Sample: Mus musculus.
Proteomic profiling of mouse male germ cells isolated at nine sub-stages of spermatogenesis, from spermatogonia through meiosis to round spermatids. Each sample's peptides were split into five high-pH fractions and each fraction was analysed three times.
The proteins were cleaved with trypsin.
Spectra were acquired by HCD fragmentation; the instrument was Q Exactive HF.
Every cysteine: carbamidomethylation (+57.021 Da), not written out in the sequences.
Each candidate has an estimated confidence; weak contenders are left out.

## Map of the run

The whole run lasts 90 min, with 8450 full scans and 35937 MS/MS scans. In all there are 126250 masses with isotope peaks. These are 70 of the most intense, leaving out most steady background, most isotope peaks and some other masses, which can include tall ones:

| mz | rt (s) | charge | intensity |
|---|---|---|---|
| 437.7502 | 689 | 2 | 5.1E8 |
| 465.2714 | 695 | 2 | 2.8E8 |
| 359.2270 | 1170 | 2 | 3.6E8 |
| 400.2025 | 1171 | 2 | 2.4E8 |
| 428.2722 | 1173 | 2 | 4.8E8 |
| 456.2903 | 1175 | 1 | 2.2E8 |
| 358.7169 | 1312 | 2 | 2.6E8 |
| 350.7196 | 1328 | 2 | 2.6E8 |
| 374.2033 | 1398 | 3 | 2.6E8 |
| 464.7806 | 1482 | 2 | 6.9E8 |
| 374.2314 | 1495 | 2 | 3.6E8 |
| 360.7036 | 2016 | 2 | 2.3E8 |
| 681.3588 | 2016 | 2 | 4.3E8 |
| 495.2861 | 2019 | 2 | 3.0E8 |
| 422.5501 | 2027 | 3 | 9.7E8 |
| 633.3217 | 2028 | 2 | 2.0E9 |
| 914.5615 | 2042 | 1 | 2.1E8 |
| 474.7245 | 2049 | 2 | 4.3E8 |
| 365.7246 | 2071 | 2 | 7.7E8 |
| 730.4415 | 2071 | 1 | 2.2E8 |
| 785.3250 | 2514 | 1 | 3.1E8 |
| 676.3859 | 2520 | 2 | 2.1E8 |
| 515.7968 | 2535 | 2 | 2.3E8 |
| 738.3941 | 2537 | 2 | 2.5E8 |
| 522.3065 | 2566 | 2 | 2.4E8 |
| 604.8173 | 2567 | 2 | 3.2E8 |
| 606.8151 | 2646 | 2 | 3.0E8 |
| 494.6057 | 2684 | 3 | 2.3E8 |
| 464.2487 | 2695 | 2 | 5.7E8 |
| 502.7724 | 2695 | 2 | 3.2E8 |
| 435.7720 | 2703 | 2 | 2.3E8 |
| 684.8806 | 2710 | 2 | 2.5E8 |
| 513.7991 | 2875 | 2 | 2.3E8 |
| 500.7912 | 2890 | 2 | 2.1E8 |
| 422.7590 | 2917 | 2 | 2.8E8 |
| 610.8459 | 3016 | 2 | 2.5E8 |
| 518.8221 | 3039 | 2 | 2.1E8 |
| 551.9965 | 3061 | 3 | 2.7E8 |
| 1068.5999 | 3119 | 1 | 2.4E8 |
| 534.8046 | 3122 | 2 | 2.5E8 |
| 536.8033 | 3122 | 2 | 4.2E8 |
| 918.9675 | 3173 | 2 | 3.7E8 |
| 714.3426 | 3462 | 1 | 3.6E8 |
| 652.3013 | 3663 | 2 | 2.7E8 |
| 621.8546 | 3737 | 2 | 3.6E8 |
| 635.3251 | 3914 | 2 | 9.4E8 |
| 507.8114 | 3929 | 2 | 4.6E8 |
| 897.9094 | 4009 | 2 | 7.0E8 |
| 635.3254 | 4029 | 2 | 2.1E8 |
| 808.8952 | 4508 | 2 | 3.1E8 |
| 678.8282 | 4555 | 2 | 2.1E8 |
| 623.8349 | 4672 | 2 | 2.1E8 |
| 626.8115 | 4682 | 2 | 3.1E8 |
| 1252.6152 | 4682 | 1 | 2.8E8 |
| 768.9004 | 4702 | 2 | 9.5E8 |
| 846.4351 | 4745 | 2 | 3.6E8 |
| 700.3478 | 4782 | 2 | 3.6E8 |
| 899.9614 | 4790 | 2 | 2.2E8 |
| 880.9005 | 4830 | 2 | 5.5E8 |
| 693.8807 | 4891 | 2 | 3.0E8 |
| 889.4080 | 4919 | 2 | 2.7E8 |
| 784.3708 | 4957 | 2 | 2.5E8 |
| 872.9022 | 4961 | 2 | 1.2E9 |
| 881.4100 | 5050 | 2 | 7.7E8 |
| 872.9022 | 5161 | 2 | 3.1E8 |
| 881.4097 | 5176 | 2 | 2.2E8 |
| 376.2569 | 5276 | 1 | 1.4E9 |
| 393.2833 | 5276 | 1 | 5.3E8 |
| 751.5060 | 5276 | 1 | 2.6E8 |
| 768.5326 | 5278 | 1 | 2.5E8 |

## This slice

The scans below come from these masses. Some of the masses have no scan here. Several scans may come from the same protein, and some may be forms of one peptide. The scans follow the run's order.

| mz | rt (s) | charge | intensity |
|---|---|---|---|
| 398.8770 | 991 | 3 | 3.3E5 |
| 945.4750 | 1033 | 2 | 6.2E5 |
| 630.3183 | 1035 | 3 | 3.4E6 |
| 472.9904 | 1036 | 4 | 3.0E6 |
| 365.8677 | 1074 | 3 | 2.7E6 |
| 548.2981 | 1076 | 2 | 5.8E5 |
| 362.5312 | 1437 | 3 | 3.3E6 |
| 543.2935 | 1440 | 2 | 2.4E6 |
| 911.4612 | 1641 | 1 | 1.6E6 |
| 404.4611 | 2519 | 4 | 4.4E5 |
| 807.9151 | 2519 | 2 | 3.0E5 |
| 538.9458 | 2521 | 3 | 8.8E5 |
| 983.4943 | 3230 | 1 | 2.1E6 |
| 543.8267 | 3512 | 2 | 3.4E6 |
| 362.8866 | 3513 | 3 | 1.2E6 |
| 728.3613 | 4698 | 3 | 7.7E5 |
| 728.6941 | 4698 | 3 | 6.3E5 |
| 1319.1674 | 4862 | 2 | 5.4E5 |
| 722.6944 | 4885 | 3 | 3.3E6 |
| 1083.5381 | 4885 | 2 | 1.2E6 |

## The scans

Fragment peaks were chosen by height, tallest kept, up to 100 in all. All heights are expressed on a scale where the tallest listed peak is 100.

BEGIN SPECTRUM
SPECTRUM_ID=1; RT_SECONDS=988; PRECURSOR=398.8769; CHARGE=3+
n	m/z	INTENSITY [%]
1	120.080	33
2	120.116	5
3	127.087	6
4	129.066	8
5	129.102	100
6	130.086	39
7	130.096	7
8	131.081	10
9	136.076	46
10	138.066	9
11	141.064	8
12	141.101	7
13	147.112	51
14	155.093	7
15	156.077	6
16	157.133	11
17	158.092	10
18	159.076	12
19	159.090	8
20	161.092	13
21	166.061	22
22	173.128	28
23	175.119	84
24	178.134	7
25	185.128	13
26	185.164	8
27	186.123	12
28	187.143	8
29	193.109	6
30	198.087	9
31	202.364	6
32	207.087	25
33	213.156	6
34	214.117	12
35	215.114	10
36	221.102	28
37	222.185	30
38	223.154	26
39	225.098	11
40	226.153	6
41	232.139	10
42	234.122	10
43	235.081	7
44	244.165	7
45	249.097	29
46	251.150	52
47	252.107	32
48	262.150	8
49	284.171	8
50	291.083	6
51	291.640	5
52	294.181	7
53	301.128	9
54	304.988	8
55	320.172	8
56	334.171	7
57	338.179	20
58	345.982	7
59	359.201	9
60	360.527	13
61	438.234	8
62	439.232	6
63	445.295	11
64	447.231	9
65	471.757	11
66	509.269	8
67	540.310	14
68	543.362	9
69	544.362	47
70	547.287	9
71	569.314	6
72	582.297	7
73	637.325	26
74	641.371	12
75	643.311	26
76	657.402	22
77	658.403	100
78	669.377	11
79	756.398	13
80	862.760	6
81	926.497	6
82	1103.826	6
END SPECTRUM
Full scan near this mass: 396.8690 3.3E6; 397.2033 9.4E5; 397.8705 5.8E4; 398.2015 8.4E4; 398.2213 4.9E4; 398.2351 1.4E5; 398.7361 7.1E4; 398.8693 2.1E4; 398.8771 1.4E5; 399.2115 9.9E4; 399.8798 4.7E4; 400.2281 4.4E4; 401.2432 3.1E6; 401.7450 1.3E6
Call: TSLHLSANSHK (0.90)
From: Nucleolar protein 8 (Nol8, Q3UHX0)
Peak annotations: y1 = 147.112; y2 = 284.171; y6 = 643.311; y7 = 756.398; y8^2 = 447.231; y10^2 = 547.287; b4 = 439.232; b6^2 = 320.172; y1-H2O = 129.102; y1-NH3 = 130.086; y4-H2O^2 = 234.122; a2 = 161.092

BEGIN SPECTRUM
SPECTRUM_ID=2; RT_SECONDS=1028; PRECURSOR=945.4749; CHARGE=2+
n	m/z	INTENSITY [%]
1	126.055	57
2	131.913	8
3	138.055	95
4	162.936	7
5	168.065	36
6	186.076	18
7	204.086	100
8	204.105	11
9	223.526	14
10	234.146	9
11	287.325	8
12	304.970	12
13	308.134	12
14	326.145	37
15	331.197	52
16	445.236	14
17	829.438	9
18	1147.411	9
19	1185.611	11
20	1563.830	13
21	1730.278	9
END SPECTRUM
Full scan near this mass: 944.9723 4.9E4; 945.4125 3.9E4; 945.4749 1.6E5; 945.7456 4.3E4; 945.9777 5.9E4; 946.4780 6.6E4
Call: STHPVTAHGTAPSTVNPSK via the M+1 peak (0.90)
From: Nucleolar protein 8 (Nol8, Q3UHX0)
Peak annotations: y2 = 234.146; y3 = 331.197; y4 = 445.236; y8 = 829.438; y16 = 1563.830; b3 = 326.145; b3-H2O = 308.134

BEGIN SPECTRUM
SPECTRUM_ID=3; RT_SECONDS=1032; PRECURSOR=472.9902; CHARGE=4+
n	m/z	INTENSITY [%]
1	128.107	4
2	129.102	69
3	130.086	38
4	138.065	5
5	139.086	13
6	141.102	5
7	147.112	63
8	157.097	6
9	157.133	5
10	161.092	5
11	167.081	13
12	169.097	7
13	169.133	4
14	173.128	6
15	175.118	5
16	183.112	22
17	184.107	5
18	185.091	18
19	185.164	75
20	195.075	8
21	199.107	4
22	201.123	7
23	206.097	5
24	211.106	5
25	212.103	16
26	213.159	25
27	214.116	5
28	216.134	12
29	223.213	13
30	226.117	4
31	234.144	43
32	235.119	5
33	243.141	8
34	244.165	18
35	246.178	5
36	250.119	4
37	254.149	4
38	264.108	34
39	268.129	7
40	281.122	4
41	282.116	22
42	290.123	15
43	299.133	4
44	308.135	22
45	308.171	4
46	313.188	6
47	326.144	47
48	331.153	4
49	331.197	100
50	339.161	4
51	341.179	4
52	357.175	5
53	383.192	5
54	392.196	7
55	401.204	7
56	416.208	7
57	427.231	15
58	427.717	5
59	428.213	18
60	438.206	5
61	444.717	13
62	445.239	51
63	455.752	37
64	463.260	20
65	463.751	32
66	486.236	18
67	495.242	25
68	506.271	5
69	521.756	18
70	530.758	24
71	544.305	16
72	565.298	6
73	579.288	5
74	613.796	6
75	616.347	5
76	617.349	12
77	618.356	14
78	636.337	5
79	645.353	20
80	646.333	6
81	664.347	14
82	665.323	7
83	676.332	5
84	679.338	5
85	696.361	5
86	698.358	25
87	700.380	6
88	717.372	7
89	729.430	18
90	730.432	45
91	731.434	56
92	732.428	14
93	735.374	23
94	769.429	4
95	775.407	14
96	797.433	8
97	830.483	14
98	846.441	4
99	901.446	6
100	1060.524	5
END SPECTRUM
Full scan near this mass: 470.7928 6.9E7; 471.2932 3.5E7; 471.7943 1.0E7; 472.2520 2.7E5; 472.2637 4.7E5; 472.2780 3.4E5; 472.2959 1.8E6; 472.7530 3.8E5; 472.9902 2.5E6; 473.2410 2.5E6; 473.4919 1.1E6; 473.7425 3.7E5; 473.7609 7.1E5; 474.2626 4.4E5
Call: STHPVTAHGTAPSTVNPSK (0.99)
From: Nucleolar protein 8 (Nol8, Q3UHX0)
Peak annotations: y1 = 147.112; y2 = 234.144; y3 = 331.197; y4 = 445.239; y5 = 544.305; y6 = 645.353; b3 = 326.144; b4^2 = 212.103; b8^2 = 416.208; b9^2 = 444.717; b10^2 = 495.242; b11^2 = 530.758; b12^2 = 579.288; y1-H2O = 129.102; y1-NH3 = 130.086; y2-H2O = 216.134; y3-H2O = 313.188; y3-H2O^2 = 157.097; y4-H2O = 427.231; y4-NH3 = 428.213; y4-H2O^2 = 214.116; b3-H2O = 308.135; b7-H2O = 676.332; b10-H2O^2 = 486.236; b11-H2O^2 = 521.756; b13-H2O^2 = 613.796; a2 = 161.092; int. AP-CO = 141.102; int. PS-H2O = 167.081; int. AP = 169.097; int. VT-CO = 173.128; int. VT-H2O = 183.112; int. PS = 185.091; int. VT = 201.123; int. HP = 235.119; int. NPS-H2O = 281.122; int. NPS = 299.133; int. TAPS = 357.175; int. PVTAH = 506.271

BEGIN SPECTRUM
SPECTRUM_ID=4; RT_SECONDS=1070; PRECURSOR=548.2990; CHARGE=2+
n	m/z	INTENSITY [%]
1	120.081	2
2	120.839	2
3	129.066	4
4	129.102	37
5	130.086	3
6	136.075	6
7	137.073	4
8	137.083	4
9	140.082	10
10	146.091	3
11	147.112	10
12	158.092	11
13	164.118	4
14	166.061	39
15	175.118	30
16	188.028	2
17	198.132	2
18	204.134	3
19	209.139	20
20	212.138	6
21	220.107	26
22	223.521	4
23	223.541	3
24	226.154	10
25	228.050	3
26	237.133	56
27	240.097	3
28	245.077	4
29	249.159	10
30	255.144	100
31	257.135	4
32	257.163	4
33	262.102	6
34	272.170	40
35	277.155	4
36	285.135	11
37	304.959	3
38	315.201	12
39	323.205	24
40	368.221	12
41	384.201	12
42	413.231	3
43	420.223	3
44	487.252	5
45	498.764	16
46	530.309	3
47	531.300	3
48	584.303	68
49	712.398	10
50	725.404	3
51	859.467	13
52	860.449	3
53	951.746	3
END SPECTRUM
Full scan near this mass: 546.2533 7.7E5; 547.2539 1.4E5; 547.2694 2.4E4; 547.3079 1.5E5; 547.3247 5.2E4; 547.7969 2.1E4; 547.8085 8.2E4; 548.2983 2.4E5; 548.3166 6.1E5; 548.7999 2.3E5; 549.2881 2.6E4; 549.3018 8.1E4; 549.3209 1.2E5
Call: VHFKPPKNE (0.99)
From: Protein MIX23 (Mix23, Q8R3Q6)
Peak annotations: y2 = 262.102; y4 = 487.252; y5 = 584.303; y6 = 712.398; y7 = 859.467; y8^2 = 498.764; b2 = 237.133; b3 = 384.201; y2-NH3 = 245.077; a2 = 209.139; int. KPP = 323.205; int. HFK = 413.231; imm. F = 120.081

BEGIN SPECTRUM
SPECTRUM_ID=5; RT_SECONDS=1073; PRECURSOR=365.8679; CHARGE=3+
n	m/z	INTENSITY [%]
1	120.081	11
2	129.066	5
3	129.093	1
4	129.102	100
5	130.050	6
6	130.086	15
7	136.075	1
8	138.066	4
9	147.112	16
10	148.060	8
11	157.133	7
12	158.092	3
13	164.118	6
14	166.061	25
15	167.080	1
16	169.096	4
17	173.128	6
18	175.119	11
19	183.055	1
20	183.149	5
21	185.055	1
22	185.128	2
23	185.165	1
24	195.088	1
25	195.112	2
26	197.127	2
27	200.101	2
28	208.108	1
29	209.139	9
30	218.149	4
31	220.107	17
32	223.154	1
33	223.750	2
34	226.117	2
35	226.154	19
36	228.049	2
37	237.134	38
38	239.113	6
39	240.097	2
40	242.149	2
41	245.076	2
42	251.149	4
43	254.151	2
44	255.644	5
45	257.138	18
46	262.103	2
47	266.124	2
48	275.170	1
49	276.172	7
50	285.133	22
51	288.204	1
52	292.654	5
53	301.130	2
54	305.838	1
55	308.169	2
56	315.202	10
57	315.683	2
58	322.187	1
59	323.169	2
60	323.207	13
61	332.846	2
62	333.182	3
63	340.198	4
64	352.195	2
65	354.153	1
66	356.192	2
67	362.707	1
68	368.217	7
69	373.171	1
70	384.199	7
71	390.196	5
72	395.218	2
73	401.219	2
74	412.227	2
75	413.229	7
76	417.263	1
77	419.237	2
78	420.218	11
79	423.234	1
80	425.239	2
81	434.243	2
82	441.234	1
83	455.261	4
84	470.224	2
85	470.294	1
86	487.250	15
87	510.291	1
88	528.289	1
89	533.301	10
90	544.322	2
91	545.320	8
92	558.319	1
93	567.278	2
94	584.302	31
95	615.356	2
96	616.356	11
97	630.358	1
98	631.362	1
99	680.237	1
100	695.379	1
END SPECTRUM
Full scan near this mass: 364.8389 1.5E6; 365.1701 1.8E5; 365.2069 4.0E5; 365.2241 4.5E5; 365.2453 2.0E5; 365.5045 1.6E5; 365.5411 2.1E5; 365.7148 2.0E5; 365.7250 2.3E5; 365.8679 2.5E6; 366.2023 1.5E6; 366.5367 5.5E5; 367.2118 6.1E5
Same neutral mass as scan 4, at another charge and at about the same time. The peaks in common include that scan's b2, b3, y2, y4 and y5.
Call: VHFKPPKNE (0.99)
From: Protein MIX23 (Mix23, Q8R3Q6)
Peak annotations: y1 = 148.060; y2 = 262.103; y3 = 390.196; y4 = 487.250; y5 = 584.302; y5^2 = 292.654; y8^3 = 332.846; b2 = 237.134; b3 = 384.199; y1-H2O = 130.050; y2-NH3 = 245.076; y3-NH3 = 373.171; y4-NH3 = 470.224; y5-NH3 = 567.278; a2 = 209.139; int. KPP = 323.207; int. PKN = 340.198; int. HFK = 413.229; imm. F = 120.081; y8^3+i = 333.182

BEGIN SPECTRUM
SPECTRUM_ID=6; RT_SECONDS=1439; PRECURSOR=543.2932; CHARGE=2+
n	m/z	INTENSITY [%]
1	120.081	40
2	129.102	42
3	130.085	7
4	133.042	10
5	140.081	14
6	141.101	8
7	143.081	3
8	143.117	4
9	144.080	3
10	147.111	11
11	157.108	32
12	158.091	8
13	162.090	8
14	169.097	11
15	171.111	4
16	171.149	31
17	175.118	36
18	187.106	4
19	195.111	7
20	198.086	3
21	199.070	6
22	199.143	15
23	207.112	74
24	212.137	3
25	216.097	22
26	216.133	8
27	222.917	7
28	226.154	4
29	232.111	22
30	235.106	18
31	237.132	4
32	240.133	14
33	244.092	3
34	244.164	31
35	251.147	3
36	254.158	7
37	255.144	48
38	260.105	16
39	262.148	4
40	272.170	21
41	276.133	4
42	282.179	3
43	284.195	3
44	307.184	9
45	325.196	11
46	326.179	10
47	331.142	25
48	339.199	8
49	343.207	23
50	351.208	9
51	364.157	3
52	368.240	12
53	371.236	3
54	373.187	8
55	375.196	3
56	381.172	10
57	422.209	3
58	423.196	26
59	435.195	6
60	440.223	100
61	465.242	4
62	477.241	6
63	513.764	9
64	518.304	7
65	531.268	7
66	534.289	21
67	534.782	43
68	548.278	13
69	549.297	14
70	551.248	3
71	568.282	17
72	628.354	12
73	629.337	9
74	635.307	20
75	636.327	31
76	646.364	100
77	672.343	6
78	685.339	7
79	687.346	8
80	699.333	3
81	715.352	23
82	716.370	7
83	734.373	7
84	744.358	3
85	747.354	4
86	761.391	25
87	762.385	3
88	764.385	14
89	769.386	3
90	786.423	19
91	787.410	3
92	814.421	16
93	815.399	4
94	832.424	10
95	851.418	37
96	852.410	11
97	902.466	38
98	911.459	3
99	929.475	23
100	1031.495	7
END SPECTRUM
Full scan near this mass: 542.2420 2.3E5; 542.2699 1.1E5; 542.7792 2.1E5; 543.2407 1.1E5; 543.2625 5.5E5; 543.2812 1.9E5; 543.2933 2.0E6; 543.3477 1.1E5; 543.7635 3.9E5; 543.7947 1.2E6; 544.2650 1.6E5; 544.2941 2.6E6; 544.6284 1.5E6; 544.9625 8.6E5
Call: RPAN[+0.9840]QFVPR (0.99)
From: Casein kinase II subunit beta (Csnk2b, P67871)
Peak annotations: y1 = 175.118; y2 = 272.170; y3 = 371.236; y4 = 518.304; y5 = 646.364; y6 = 761.391; y7 = 832.424; y8 = 929.475; y8^2 = 465.242; b2 = 254.158; b3 = 325.196; b4 = 440.223; b5 = 568.282; b6 = 715.352; b7 = 814.421; b8 = 911.459; y1-H2O = 157.108; y1-NH3 = 158.091; y2-NH3 = 255.144; y4-NH3^2 = 251.147; y5-NH3 = 629.337; y6-NH3 = 744.358; y7-NH3 = 815.399; b2-NH3 = 237.132; b3-H2O = 307.184; b4-H2O = 422.209; b4-NH3 = 423.196; b5-NH3 = 551.248; b5-NH3^2 = 276.133; a7 = 786.423; prec-H2O^2 = 534.289; prec-NH3^2 = 534.782; int. PA-CO = 141.101; int. PA = 169.097; int. N[+0.9840]Q-CO = 216.097; int. N[+0.9840]Q = 244.092; imm. F = 120.081

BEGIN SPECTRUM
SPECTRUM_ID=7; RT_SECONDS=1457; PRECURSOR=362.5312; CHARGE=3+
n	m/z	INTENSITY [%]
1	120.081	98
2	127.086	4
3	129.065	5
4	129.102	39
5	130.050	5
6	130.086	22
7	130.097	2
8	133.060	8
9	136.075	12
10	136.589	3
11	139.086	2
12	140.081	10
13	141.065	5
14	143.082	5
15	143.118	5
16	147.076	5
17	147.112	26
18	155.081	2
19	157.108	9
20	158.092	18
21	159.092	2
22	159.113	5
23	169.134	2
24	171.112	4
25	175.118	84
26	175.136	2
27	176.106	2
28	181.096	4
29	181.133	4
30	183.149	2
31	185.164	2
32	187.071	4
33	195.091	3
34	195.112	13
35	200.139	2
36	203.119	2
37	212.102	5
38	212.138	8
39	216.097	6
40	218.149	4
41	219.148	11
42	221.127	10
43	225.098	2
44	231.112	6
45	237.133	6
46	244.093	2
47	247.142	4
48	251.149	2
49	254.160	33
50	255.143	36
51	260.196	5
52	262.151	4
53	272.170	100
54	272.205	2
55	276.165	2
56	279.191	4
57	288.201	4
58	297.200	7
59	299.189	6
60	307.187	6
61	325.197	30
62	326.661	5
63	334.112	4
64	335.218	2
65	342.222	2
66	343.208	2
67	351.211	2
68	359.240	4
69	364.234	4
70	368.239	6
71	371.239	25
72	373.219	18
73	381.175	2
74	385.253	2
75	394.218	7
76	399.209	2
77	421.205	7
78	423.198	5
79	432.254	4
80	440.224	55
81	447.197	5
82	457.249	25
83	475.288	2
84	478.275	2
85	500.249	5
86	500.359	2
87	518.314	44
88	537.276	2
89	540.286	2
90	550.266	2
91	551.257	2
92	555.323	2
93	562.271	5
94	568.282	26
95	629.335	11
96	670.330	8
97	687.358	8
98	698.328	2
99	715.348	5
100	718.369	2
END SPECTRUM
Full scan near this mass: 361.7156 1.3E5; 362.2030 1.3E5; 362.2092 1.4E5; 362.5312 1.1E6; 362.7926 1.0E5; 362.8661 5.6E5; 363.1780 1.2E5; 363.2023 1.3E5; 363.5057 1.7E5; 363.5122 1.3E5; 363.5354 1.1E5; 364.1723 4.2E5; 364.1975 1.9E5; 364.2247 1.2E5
Same neutral mass as scan 6, in a different charge state and at about the same time. Shared peaks include that scan's b2, b3, b4, b5, b6, y1, y2 and y3.
Call: RPAN[+0.9840]QFVPR (0.99)
From: Casein kinase II subunit beta (Csnk2b, P67871)
Peak annotations: y1 = 175.118; y2 = 272.170; y2^2 = 136.589; y3 = 371.239; b2 = 254.160; b3 = 325.197; b4 = 440.224; b5 = 568.282; b6 = 715.348; y1-H2O = 157.108; y1-NH3 = 158.092; y2-NH3 = 255.143; y5-NH3 = 629.335; b2-NH3 = 237.133; b3-H2O = 307.187; b4-NH3 = 423.198; b4-NH3^2 = 212.102; b5-H2O = 550.266; b5-NH3 = 551.257; b6-NH3 = 698.328; a3 = 297.200; a5 = 540.286; a6 = 687.358; int. AN[+0.9840] = 187.071; int. N[+0.9840]Q-CO = 216.097; int. FV-CO = 219.148; int. N[+0.9840]Q = 244.093; int. FV = 247.142; imm. F = 120.081

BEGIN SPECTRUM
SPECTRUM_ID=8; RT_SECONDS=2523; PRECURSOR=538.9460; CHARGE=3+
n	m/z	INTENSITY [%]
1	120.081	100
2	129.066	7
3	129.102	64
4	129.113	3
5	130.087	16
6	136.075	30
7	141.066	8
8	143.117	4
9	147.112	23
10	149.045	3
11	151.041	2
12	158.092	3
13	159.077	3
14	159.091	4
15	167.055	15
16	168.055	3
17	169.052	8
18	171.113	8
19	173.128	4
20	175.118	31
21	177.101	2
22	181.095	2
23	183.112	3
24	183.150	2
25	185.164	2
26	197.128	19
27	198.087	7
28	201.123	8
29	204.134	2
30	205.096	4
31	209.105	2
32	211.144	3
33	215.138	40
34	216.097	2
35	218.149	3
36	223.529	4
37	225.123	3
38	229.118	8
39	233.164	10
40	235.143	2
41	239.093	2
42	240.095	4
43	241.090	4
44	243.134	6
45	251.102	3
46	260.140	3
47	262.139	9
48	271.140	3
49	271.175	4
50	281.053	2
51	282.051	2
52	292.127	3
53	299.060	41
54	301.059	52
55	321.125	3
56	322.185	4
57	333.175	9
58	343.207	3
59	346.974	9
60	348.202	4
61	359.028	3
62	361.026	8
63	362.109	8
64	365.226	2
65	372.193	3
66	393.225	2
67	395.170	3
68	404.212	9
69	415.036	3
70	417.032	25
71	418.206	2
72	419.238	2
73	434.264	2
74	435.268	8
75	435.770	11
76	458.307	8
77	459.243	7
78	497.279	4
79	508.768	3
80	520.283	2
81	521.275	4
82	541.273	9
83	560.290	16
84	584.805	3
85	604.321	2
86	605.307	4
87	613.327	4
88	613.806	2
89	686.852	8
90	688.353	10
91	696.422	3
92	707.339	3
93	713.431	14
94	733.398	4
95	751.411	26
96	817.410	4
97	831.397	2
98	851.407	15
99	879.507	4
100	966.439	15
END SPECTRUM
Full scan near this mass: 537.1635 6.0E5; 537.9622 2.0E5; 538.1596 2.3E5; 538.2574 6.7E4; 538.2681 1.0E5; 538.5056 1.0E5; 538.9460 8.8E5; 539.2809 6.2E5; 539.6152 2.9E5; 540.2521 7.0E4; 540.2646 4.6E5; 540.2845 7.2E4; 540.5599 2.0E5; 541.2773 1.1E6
Call: ELFGTGMKPIHAADK (0.99)
From: CCR4-NOT transcription complex subunit 6-like (Cnot6l, Q8VEG6)
Peak annotations: y1 = 147.112; y2 = 262.139; y3 = 333.175; y4 = 404.212; y5 = 541.273; y5^2 = 271.140; y7 = 751.411; y8 = 879.507; y11^2 = 584.805; y12^2 = 613.327; y13^2 = 686.852; b2 = 243.134; y1-H2O = 129.102; y1-NH3 = 130.087; y7-H2O = 733.398; y12-H2O^2 = 604.321; b2-H2O = 225.123; b3-H2O = 372.193; a2 = 215.138; int. GTG-H2O = 198.087; int. GTG = 216.097; int. IHA = 322.185; int. PIH = 348.202; int. IHAA = 393.225; int. PIHA = 419.238; int. PIHAAD = 605.307; imm. F = 120.081

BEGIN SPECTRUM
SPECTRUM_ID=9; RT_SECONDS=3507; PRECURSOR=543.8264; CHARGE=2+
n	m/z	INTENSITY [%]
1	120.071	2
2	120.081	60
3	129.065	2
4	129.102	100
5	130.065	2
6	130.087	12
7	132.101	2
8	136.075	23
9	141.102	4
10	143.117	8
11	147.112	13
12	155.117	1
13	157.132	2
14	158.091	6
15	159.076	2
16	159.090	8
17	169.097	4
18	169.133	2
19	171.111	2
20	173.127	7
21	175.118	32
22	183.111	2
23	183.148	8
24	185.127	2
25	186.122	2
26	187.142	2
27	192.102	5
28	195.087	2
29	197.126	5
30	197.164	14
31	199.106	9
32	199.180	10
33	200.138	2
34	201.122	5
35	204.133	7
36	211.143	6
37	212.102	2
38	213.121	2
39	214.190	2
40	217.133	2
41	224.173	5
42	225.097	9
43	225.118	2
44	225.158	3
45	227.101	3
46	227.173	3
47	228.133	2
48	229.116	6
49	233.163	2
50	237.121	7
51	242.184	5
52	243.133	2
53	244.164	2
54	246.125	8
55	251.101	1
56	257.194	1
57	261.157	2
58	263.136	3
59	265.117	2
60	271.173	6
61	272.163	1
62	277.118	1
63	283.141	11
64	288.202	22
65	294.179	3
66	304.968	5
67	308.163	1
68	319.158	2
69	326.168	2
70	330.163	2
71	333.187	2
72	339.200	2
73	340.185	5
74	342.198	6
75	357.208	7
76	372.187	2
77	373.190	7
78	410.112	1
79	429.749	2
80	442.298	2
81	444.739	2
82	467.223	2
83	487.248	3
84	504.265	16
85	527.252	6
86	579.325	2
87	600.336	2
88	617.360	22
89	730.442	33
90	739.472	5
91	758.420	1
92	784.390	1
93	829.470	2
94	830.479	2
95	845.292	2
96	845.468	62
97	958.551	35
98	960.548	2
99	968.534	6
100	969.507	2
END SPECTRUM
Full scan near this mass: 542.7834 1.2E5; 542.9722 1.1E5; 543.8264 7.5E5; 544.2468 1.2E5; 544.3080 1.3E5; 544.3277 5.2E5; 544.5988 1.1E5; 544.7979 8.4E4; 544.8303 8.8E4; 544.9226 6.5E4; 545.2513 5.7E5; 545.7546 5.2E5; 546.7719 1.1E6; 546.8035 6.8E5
Call: KLDLISELR (0.99)
From: WASH complex subunit 4 (Washc4, Q3UMB9)
Peak annotations: y1 = 175.118; y2 = 288.202; y5 = 617.360; y6 = 730.442; y7 = 845.468; y8 = 958.551; b2 = 242.184; b3 = 357.208; y1-NH3 = 158.091; y2-NH3 = 271.173; y4-NH3 = 487.248; y5-NH3 = 600.336; b2-H2O = 224.173; b2-NH3 = 225.158; b3-H2O = 339.200; b3-NH3 = 340.185; a2 = 214.190; int. ISE = 330.163; int. LDL = 342.198

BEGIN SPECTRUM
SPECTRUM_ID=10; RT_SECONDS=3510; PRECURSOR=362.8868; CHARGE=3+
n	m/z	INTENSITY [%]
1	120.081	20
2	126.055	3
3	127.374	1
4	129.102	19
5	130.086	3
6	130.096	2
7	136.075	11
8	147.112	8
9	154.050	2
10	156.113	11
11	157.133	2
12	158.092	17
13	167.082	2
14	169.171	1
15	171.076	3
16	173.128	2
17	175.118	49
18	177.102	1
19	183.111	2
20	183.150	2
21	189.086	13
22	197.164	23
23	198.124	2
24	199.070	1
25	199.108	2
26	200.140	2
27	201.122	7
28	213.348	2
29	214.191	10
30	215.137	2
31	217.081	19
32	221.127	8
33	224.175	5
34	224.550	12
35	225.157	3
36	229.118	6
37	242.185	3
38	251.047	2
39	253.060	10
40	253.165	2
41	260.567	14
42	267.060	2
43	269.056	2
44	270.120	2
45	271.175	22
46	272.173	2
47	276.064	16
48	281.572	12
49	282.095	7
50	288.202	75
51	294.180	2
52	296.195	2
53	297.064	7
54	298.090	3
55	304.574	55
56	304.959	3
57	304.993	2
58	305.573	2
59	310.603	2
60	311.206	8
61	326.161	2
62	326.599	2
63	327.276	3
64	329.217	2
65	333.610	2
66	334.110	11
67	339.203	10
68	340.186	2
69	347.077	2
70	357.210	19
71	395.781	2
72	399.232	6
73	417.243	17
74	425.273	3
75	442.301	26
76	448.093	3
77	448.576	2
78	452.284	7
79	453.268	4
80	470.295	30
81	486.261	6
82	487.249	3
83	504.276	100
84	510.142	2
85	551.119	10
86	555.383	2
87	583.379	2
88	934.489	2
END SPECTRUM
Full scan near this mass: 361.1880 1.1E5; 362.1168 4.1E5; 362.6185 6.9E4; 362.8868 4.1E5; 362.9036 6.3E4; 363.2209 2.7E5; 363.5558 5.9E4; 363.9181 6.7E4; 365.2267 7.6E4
Same neutral mass as scan 9, at another charge and at about the same time. The peaks in common include scan 9's b2, b3, y1 and y2.
Call: KLDLISELR (0.99)
From: WASH complex subunit 4 (Washc4, Q3UMB9)
Peak annotations: y1 = 175.118; y2 = 288.202; y3 = 417.243; y4 = 504.276; b2 = 242.185; b3 = 357.210; b4 = 470.295; b5 = 583.379; y1-NH3 = 158.092; y2-NH3 = 271.175; y3-H2O = 399.232; y4-H2O = 486.261; y4-NH3 = 487.249; b2-H2O = 224.175; b2-NH3 = 225.157; b3-H2O = 339.203; b3-NH3 = 340.186; b4-H2O = 452.284; b4-NH3 = 453.268; a2 = 214.191; a3 = 329.217; a4 = 442.301; a5 = 555.383; int. IS-CO = 173.128; int. IS-H2O = 183.111; int. SE-CO = 189.086; int. SE-H2O = 199.070; int. IS = 201.122; int. SE = 217.081; int. LD = 229.118

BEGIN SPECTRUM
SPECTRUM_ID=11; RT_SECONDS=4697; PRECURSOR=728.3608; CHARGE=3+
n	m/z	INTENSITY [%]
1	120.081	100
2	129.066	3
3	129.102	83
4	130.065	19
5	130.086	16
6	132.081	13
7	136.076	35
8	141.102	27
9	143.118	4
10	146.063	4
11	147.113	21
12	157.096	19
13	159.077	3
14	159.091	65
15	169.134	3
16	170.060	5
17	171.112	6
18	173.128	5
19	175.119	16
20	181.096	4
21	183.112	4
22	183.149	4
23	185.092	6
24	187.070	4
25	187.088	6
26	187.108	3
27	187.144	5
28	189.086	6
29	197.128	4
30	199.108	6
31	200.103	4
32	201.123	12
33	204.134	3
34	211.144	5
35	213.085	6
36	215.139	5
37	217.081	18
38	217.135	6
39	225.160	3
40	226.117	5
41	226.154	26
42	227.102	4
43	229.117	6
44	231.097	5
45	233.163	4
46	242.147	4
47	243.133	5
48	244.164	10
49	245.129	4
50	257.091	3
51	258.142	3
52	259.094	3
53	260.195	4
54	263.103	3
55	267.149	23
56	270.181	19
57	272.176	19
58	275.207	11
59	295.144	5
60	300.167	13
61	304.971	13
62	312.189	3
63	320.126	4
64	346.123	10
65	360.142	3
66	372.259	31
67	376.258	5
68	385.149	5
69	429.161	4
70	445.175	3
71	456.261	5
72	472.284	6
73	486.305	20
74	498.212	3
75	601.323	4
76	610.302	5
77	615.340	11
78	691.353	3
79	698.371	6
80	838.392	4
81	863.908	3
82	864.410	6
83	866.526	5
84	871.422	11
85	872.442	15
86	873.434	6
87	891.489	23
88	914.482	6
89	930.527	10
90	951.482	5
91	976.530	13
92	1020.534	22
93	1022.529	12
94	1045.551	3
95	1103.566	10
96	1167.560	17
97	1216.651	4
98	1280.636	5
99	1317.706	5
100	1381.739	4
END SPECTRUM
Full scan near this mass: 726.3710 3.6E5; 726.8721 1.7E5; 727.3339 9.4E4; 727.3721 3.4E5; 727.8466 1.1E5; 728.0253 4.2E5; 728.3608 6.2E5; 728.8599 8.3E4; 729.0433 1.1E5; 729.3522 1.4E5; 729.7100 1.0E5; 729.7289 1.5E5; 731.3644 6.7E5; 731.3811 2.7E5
Call: GVIWSEETLM[+15.9949]EYLENPKK via the M+1 peak (0.99)
From: Cytochrome c, testis-specific (Cyct, P00015)
Peak annotations: y1 = 147.113; y2 = 275.207; y3 = 372.259; y4 = 486.305; y5 = 615.340; y7 = 891.489; y8 = 1020.534; y9 = 1167.560; y10 = 1280.636; y11^2 = 691.353; y14^2 = 863.908; b2 = 157.096; b3 = 270.181; b4 = 456.261; y1-NH3 = 130.086; y9-CH4SO = 1103.566; y10-CH4SO = 1216.651; y11-CH4SO = 1317.706; a2 = 129.102; int. SEE = 346.123; int. EET = 360.142; imm. Y = 136.076; imm. W = 159.091; y14^2+i = 864.410

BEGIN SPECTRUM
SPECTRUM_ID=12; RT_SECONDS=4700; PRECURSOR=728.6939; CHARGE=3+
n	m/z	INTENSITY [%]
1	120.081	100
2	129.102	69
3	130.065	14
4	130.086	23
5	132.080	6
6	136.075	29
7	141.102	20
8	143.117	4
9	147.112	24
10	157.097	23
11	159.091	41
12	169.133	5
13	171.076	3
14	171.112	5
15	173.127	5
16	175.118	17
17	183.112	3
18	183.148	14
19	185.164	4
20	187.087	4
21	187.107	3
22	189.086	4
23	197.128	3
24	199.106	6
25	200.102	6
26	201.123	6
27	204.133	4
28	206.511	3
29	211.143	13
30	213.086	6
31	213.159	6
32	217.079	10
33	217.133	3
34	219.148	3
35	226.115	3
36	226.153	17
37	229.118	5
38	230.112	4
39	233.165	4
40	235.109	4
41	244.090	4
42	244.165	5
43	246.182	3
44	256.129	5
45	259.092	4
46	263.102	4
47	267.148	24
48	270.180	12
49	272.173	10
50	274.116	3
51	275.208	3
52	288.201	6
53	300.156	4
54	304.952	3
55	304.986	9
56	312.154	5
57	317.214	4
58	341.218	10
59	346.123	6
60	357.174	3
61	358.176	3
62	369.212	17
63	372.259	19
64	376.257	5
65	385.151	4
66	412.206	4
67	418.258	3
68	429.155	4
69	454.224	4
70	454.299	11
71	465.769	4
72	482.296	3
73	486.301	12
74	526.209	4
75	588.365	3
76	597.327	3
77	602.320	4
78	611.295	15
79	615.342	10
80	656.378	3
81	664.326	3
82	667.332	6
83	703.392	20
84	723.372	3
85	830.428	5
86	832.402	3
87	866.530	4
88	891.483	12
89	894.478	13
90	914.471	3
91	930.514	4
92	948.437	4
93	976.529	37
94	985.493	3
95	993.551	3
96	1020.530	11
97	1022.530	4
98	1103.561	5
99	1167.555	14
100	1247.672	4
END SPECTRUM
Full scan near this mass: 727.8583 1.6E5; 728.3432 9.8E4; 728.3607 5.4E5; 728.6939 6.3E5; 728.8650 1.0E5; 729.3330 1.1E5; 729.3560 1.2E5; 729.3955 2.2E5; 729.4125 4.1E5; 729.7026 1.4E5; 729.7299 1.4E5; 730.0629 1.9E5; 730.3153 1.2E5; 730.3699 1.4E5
Call: GVIWSEETLM[+15.9949]EYLENPKK via the M+2 peak (0.99)
From: Cytochrome c, testis-specific (Cyct, P00015)
Peak annotations: y1 = 147.112; y2 = 275.208; y3 = 372.259; y4 = 486.301; y5 = 615.342; y7 = 891.483; y8 = 1020.530; y9 = 1167.555; b2 = 157.097; b3 = 270.180; y1-NH3 = 130.086; y5-H2O = 597.327; y9-CH4SO = 1103.561; y15-NH3^2 = 948.437; a2 = 129.102; int. SEE = 346.123; int. LEN = 357.174; imm. Y = 136.075; imm. W = 159.091

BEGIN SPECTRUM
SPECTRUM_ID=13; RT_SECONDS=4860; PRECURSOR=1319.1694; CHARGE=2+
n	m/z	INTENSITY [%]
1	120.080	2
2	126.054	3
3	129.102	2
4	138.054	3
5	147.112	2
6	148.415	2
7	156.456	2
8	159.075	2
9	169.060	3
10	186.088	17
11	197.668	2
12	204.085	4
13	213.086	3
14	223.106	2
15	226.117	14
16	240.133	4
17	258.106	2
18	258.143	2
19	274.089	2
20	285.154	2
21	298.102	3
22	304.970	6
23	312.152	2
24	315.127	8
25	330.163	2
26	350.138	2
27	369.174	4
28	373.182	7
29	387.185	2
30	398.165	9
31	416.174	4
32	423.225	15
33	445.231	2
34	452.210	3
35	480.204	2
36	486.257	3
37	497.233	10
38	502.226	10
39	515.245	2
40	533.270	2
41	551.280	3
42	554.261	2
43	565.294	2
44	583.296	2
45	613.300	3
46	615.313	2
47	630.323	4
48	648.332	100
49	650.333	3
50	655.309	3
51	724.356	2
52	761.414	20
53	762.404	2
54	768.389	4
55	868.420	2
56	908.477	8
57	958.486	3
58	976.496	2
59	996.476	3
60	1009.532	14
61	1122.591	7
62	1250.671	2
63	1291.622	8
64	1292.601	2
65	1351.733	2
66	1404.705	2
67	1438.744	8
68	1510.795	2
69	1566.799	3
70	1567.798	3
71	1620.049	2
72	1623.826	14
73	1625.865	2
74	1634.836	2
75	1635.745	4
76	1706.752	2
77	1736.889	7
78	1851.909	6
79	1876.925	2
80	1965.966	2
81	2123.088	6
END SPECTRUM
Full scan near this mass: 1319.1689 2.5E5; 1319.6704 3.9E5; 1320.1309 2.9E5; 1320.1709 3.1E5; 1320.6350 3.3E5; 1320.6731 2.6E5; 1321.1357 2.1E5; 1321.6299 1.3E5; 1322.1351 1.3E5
Call: GQETVGTLDLGGASTQITFLPQFEK (0.99)
From: Ectonucleoside triphosphate diphosphohydrolase 5 (Entpd5, Q9WUZ9)
Peak annotations: y1 = 147.112; y3 = 423.225; y4 = 551.280; y5 = 648.332; y6 = 761.414; y7 = 908.477; y8 = 1009.532; y9 = 1122.591; y10 = 1250.671; y11 = 1351.733; y12 = 1438.744; y14 = 1566.799; y15 = 1623.826; y16 = 1736.889; y17 = 1851.909; y20 = 2123.088; b2 = 186.088; b3 = 315.127; b4 = 416.174; b5 = 515.245; b19 = 1876.925; y1-H2O = 129.102; y2-H2O = 258.143; y4-H2O = 533.270; y5-H2O = 630.323; b2-NH3 = 169.060; b3-NH3 = 298.102; b4-H2O = 398.165; b5-H2O = 497.233; b6-H2O = 554.261; b7-H2O = 655.309; b8-H2O = 768.389; b10-H2O = 996.476; int. GT = 159.075; int. PQ = 226.117; int. QE = 258.106; int. ETV-H2O = 312.152; int. ETV = 330.163; int. PQF = 373.182; int. ETVG = 387.185; int. PQFE = 502.226; imm. F = 120.080; y14+i = 1567.798

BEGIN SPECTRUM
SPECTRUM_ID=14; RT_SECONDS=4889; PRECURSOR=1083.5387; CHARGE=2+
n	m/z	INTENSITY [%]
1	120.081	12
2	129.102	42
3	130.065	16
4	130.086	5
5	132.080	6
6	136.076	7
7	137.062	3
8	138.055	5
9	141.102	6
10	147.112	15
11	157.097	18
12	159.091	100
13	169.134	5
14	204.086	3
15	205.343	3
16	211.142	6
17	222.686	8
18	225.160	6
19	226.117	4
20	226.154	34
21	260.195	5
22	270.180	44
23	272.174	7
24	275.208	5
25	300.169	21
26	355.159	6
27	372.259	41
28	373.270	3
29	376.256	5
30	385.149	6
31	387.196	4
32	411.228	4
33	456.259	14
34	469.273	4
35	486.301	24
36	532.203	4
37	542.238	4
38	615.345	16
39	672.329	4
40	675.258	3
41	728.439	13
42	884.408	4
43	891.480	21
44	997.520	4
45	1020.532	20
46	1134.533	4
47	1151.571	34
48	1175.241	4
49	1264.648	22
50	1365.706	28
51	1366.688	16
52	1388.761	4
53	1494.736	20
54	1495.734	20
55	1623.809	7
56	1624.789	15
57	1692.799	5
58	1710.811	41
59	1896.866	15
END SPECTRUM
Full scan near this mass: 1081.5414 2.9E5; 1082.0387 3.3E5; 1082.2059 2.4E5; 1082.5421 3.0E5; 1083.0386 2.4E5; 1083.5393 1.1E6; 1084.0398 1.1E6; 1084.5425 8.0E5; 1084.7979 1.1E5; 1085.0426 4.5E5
Call: GVIWSEETLMEYLENPKK (0.99)
From: Cytochrome c, testis-specific (Cyct, P00015)
Peak annotations: y1 = 147.112; y2 = 275.208; y3 = 372.259; y4 = 486.301; y5 = 615.345; y6 = 728.439; y7 = 891.480; y8 = 1020.532; y9 = 1151.571; y10 = 1264.648; y11 = 1365.706; y12 = 1494.736; y13 = 1623.809; y14 = 1710.811; b2 = 157.097; b3 = 270.180; b4 = 456.259; b6 = 672.329; y1-NH3 = 130.086; y4-NH3 = 469.273; y9-NH3 = 1134.533; y14-H2O = 1692.799; b8-H2O = 884.408; a2 = 129.102; int. PK = 226.154; int. IW-CO = 272.174; int. IW = 300.169; int. WSEE = 532.203; imm. Y = 136.076; imm. W = 159.091; y12+i = 1495.734

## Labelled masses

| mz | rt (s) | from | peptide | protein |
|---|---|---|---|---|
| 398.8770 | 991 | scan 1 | TSLHLSANSHK | Nol8 |
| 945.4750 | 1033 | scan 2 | STHPVTAHGTAPSTVNPSK via the M+1 peak | Nol8 |
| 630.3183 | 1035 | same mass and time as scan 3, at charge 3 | STHPVTAHGTAPSTVNPSK | Nol8 |
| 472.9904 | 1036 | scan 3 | STHPVTAHGTAPSTVNPSK | Nol8 |
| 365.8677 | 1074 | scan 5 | VHFKPPKNE | Mix23 |
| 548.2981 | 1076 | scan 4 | VHFKPPKNE | Mix23 |
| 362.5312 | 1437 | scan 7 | RPAN[+0.9840]QFVPR | Csnk2b |
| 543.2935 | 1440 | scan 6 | RPAN[+0.9840]QFVPR | Csnk2b |
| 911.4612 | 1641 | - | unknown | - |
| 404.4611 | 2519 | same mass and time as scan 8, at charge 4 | ELFGTGMKPIHAADK | Cnot6l |
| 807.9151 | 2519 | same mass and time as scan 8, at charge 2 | ELFGTGMKPIHAADK | Cnot6l |
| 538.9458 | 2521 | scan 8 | ELFGTGMKPIHAADK | Cnot6l |
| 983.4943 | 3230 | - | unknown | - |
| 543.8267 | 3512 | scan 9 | KLDLISELR | Washc4 |
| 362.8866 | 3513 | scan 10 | KLDLISELR | Washc4 |
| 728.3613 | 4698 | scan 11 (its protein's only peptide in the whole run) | GVIWSEETLM[+15.9949]EYLENPKK via the M+1 peak | Cyct (rests on one peptide) |
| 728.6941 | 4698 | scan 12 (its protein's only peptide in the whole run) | GVIWSEETLM[+15.9949]EYLENPKK via the M+2 peak | Cyct (rests on one peptide) |
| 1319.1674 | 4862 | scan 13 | GQETVGTLDLGGASTQITFLPQFEK | Entpd5 |
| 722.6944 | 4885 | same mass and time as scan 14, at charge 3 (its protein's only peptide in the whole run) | GVIWSEETLMEYLENPKK | Cyct (rests on one peptide) |
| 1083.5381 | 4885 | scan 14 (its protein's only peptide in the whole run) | GVIWSEETLMEYLENPKK | Cyct (rests on one peptide) |

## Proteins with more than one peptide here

- Scans 1, 2 and 3: 2 peptides of Nucleolar protein 8 (Nol8, Q3UHX0). These scans cover residues 250-268 and 661-671 of its 1147 residues.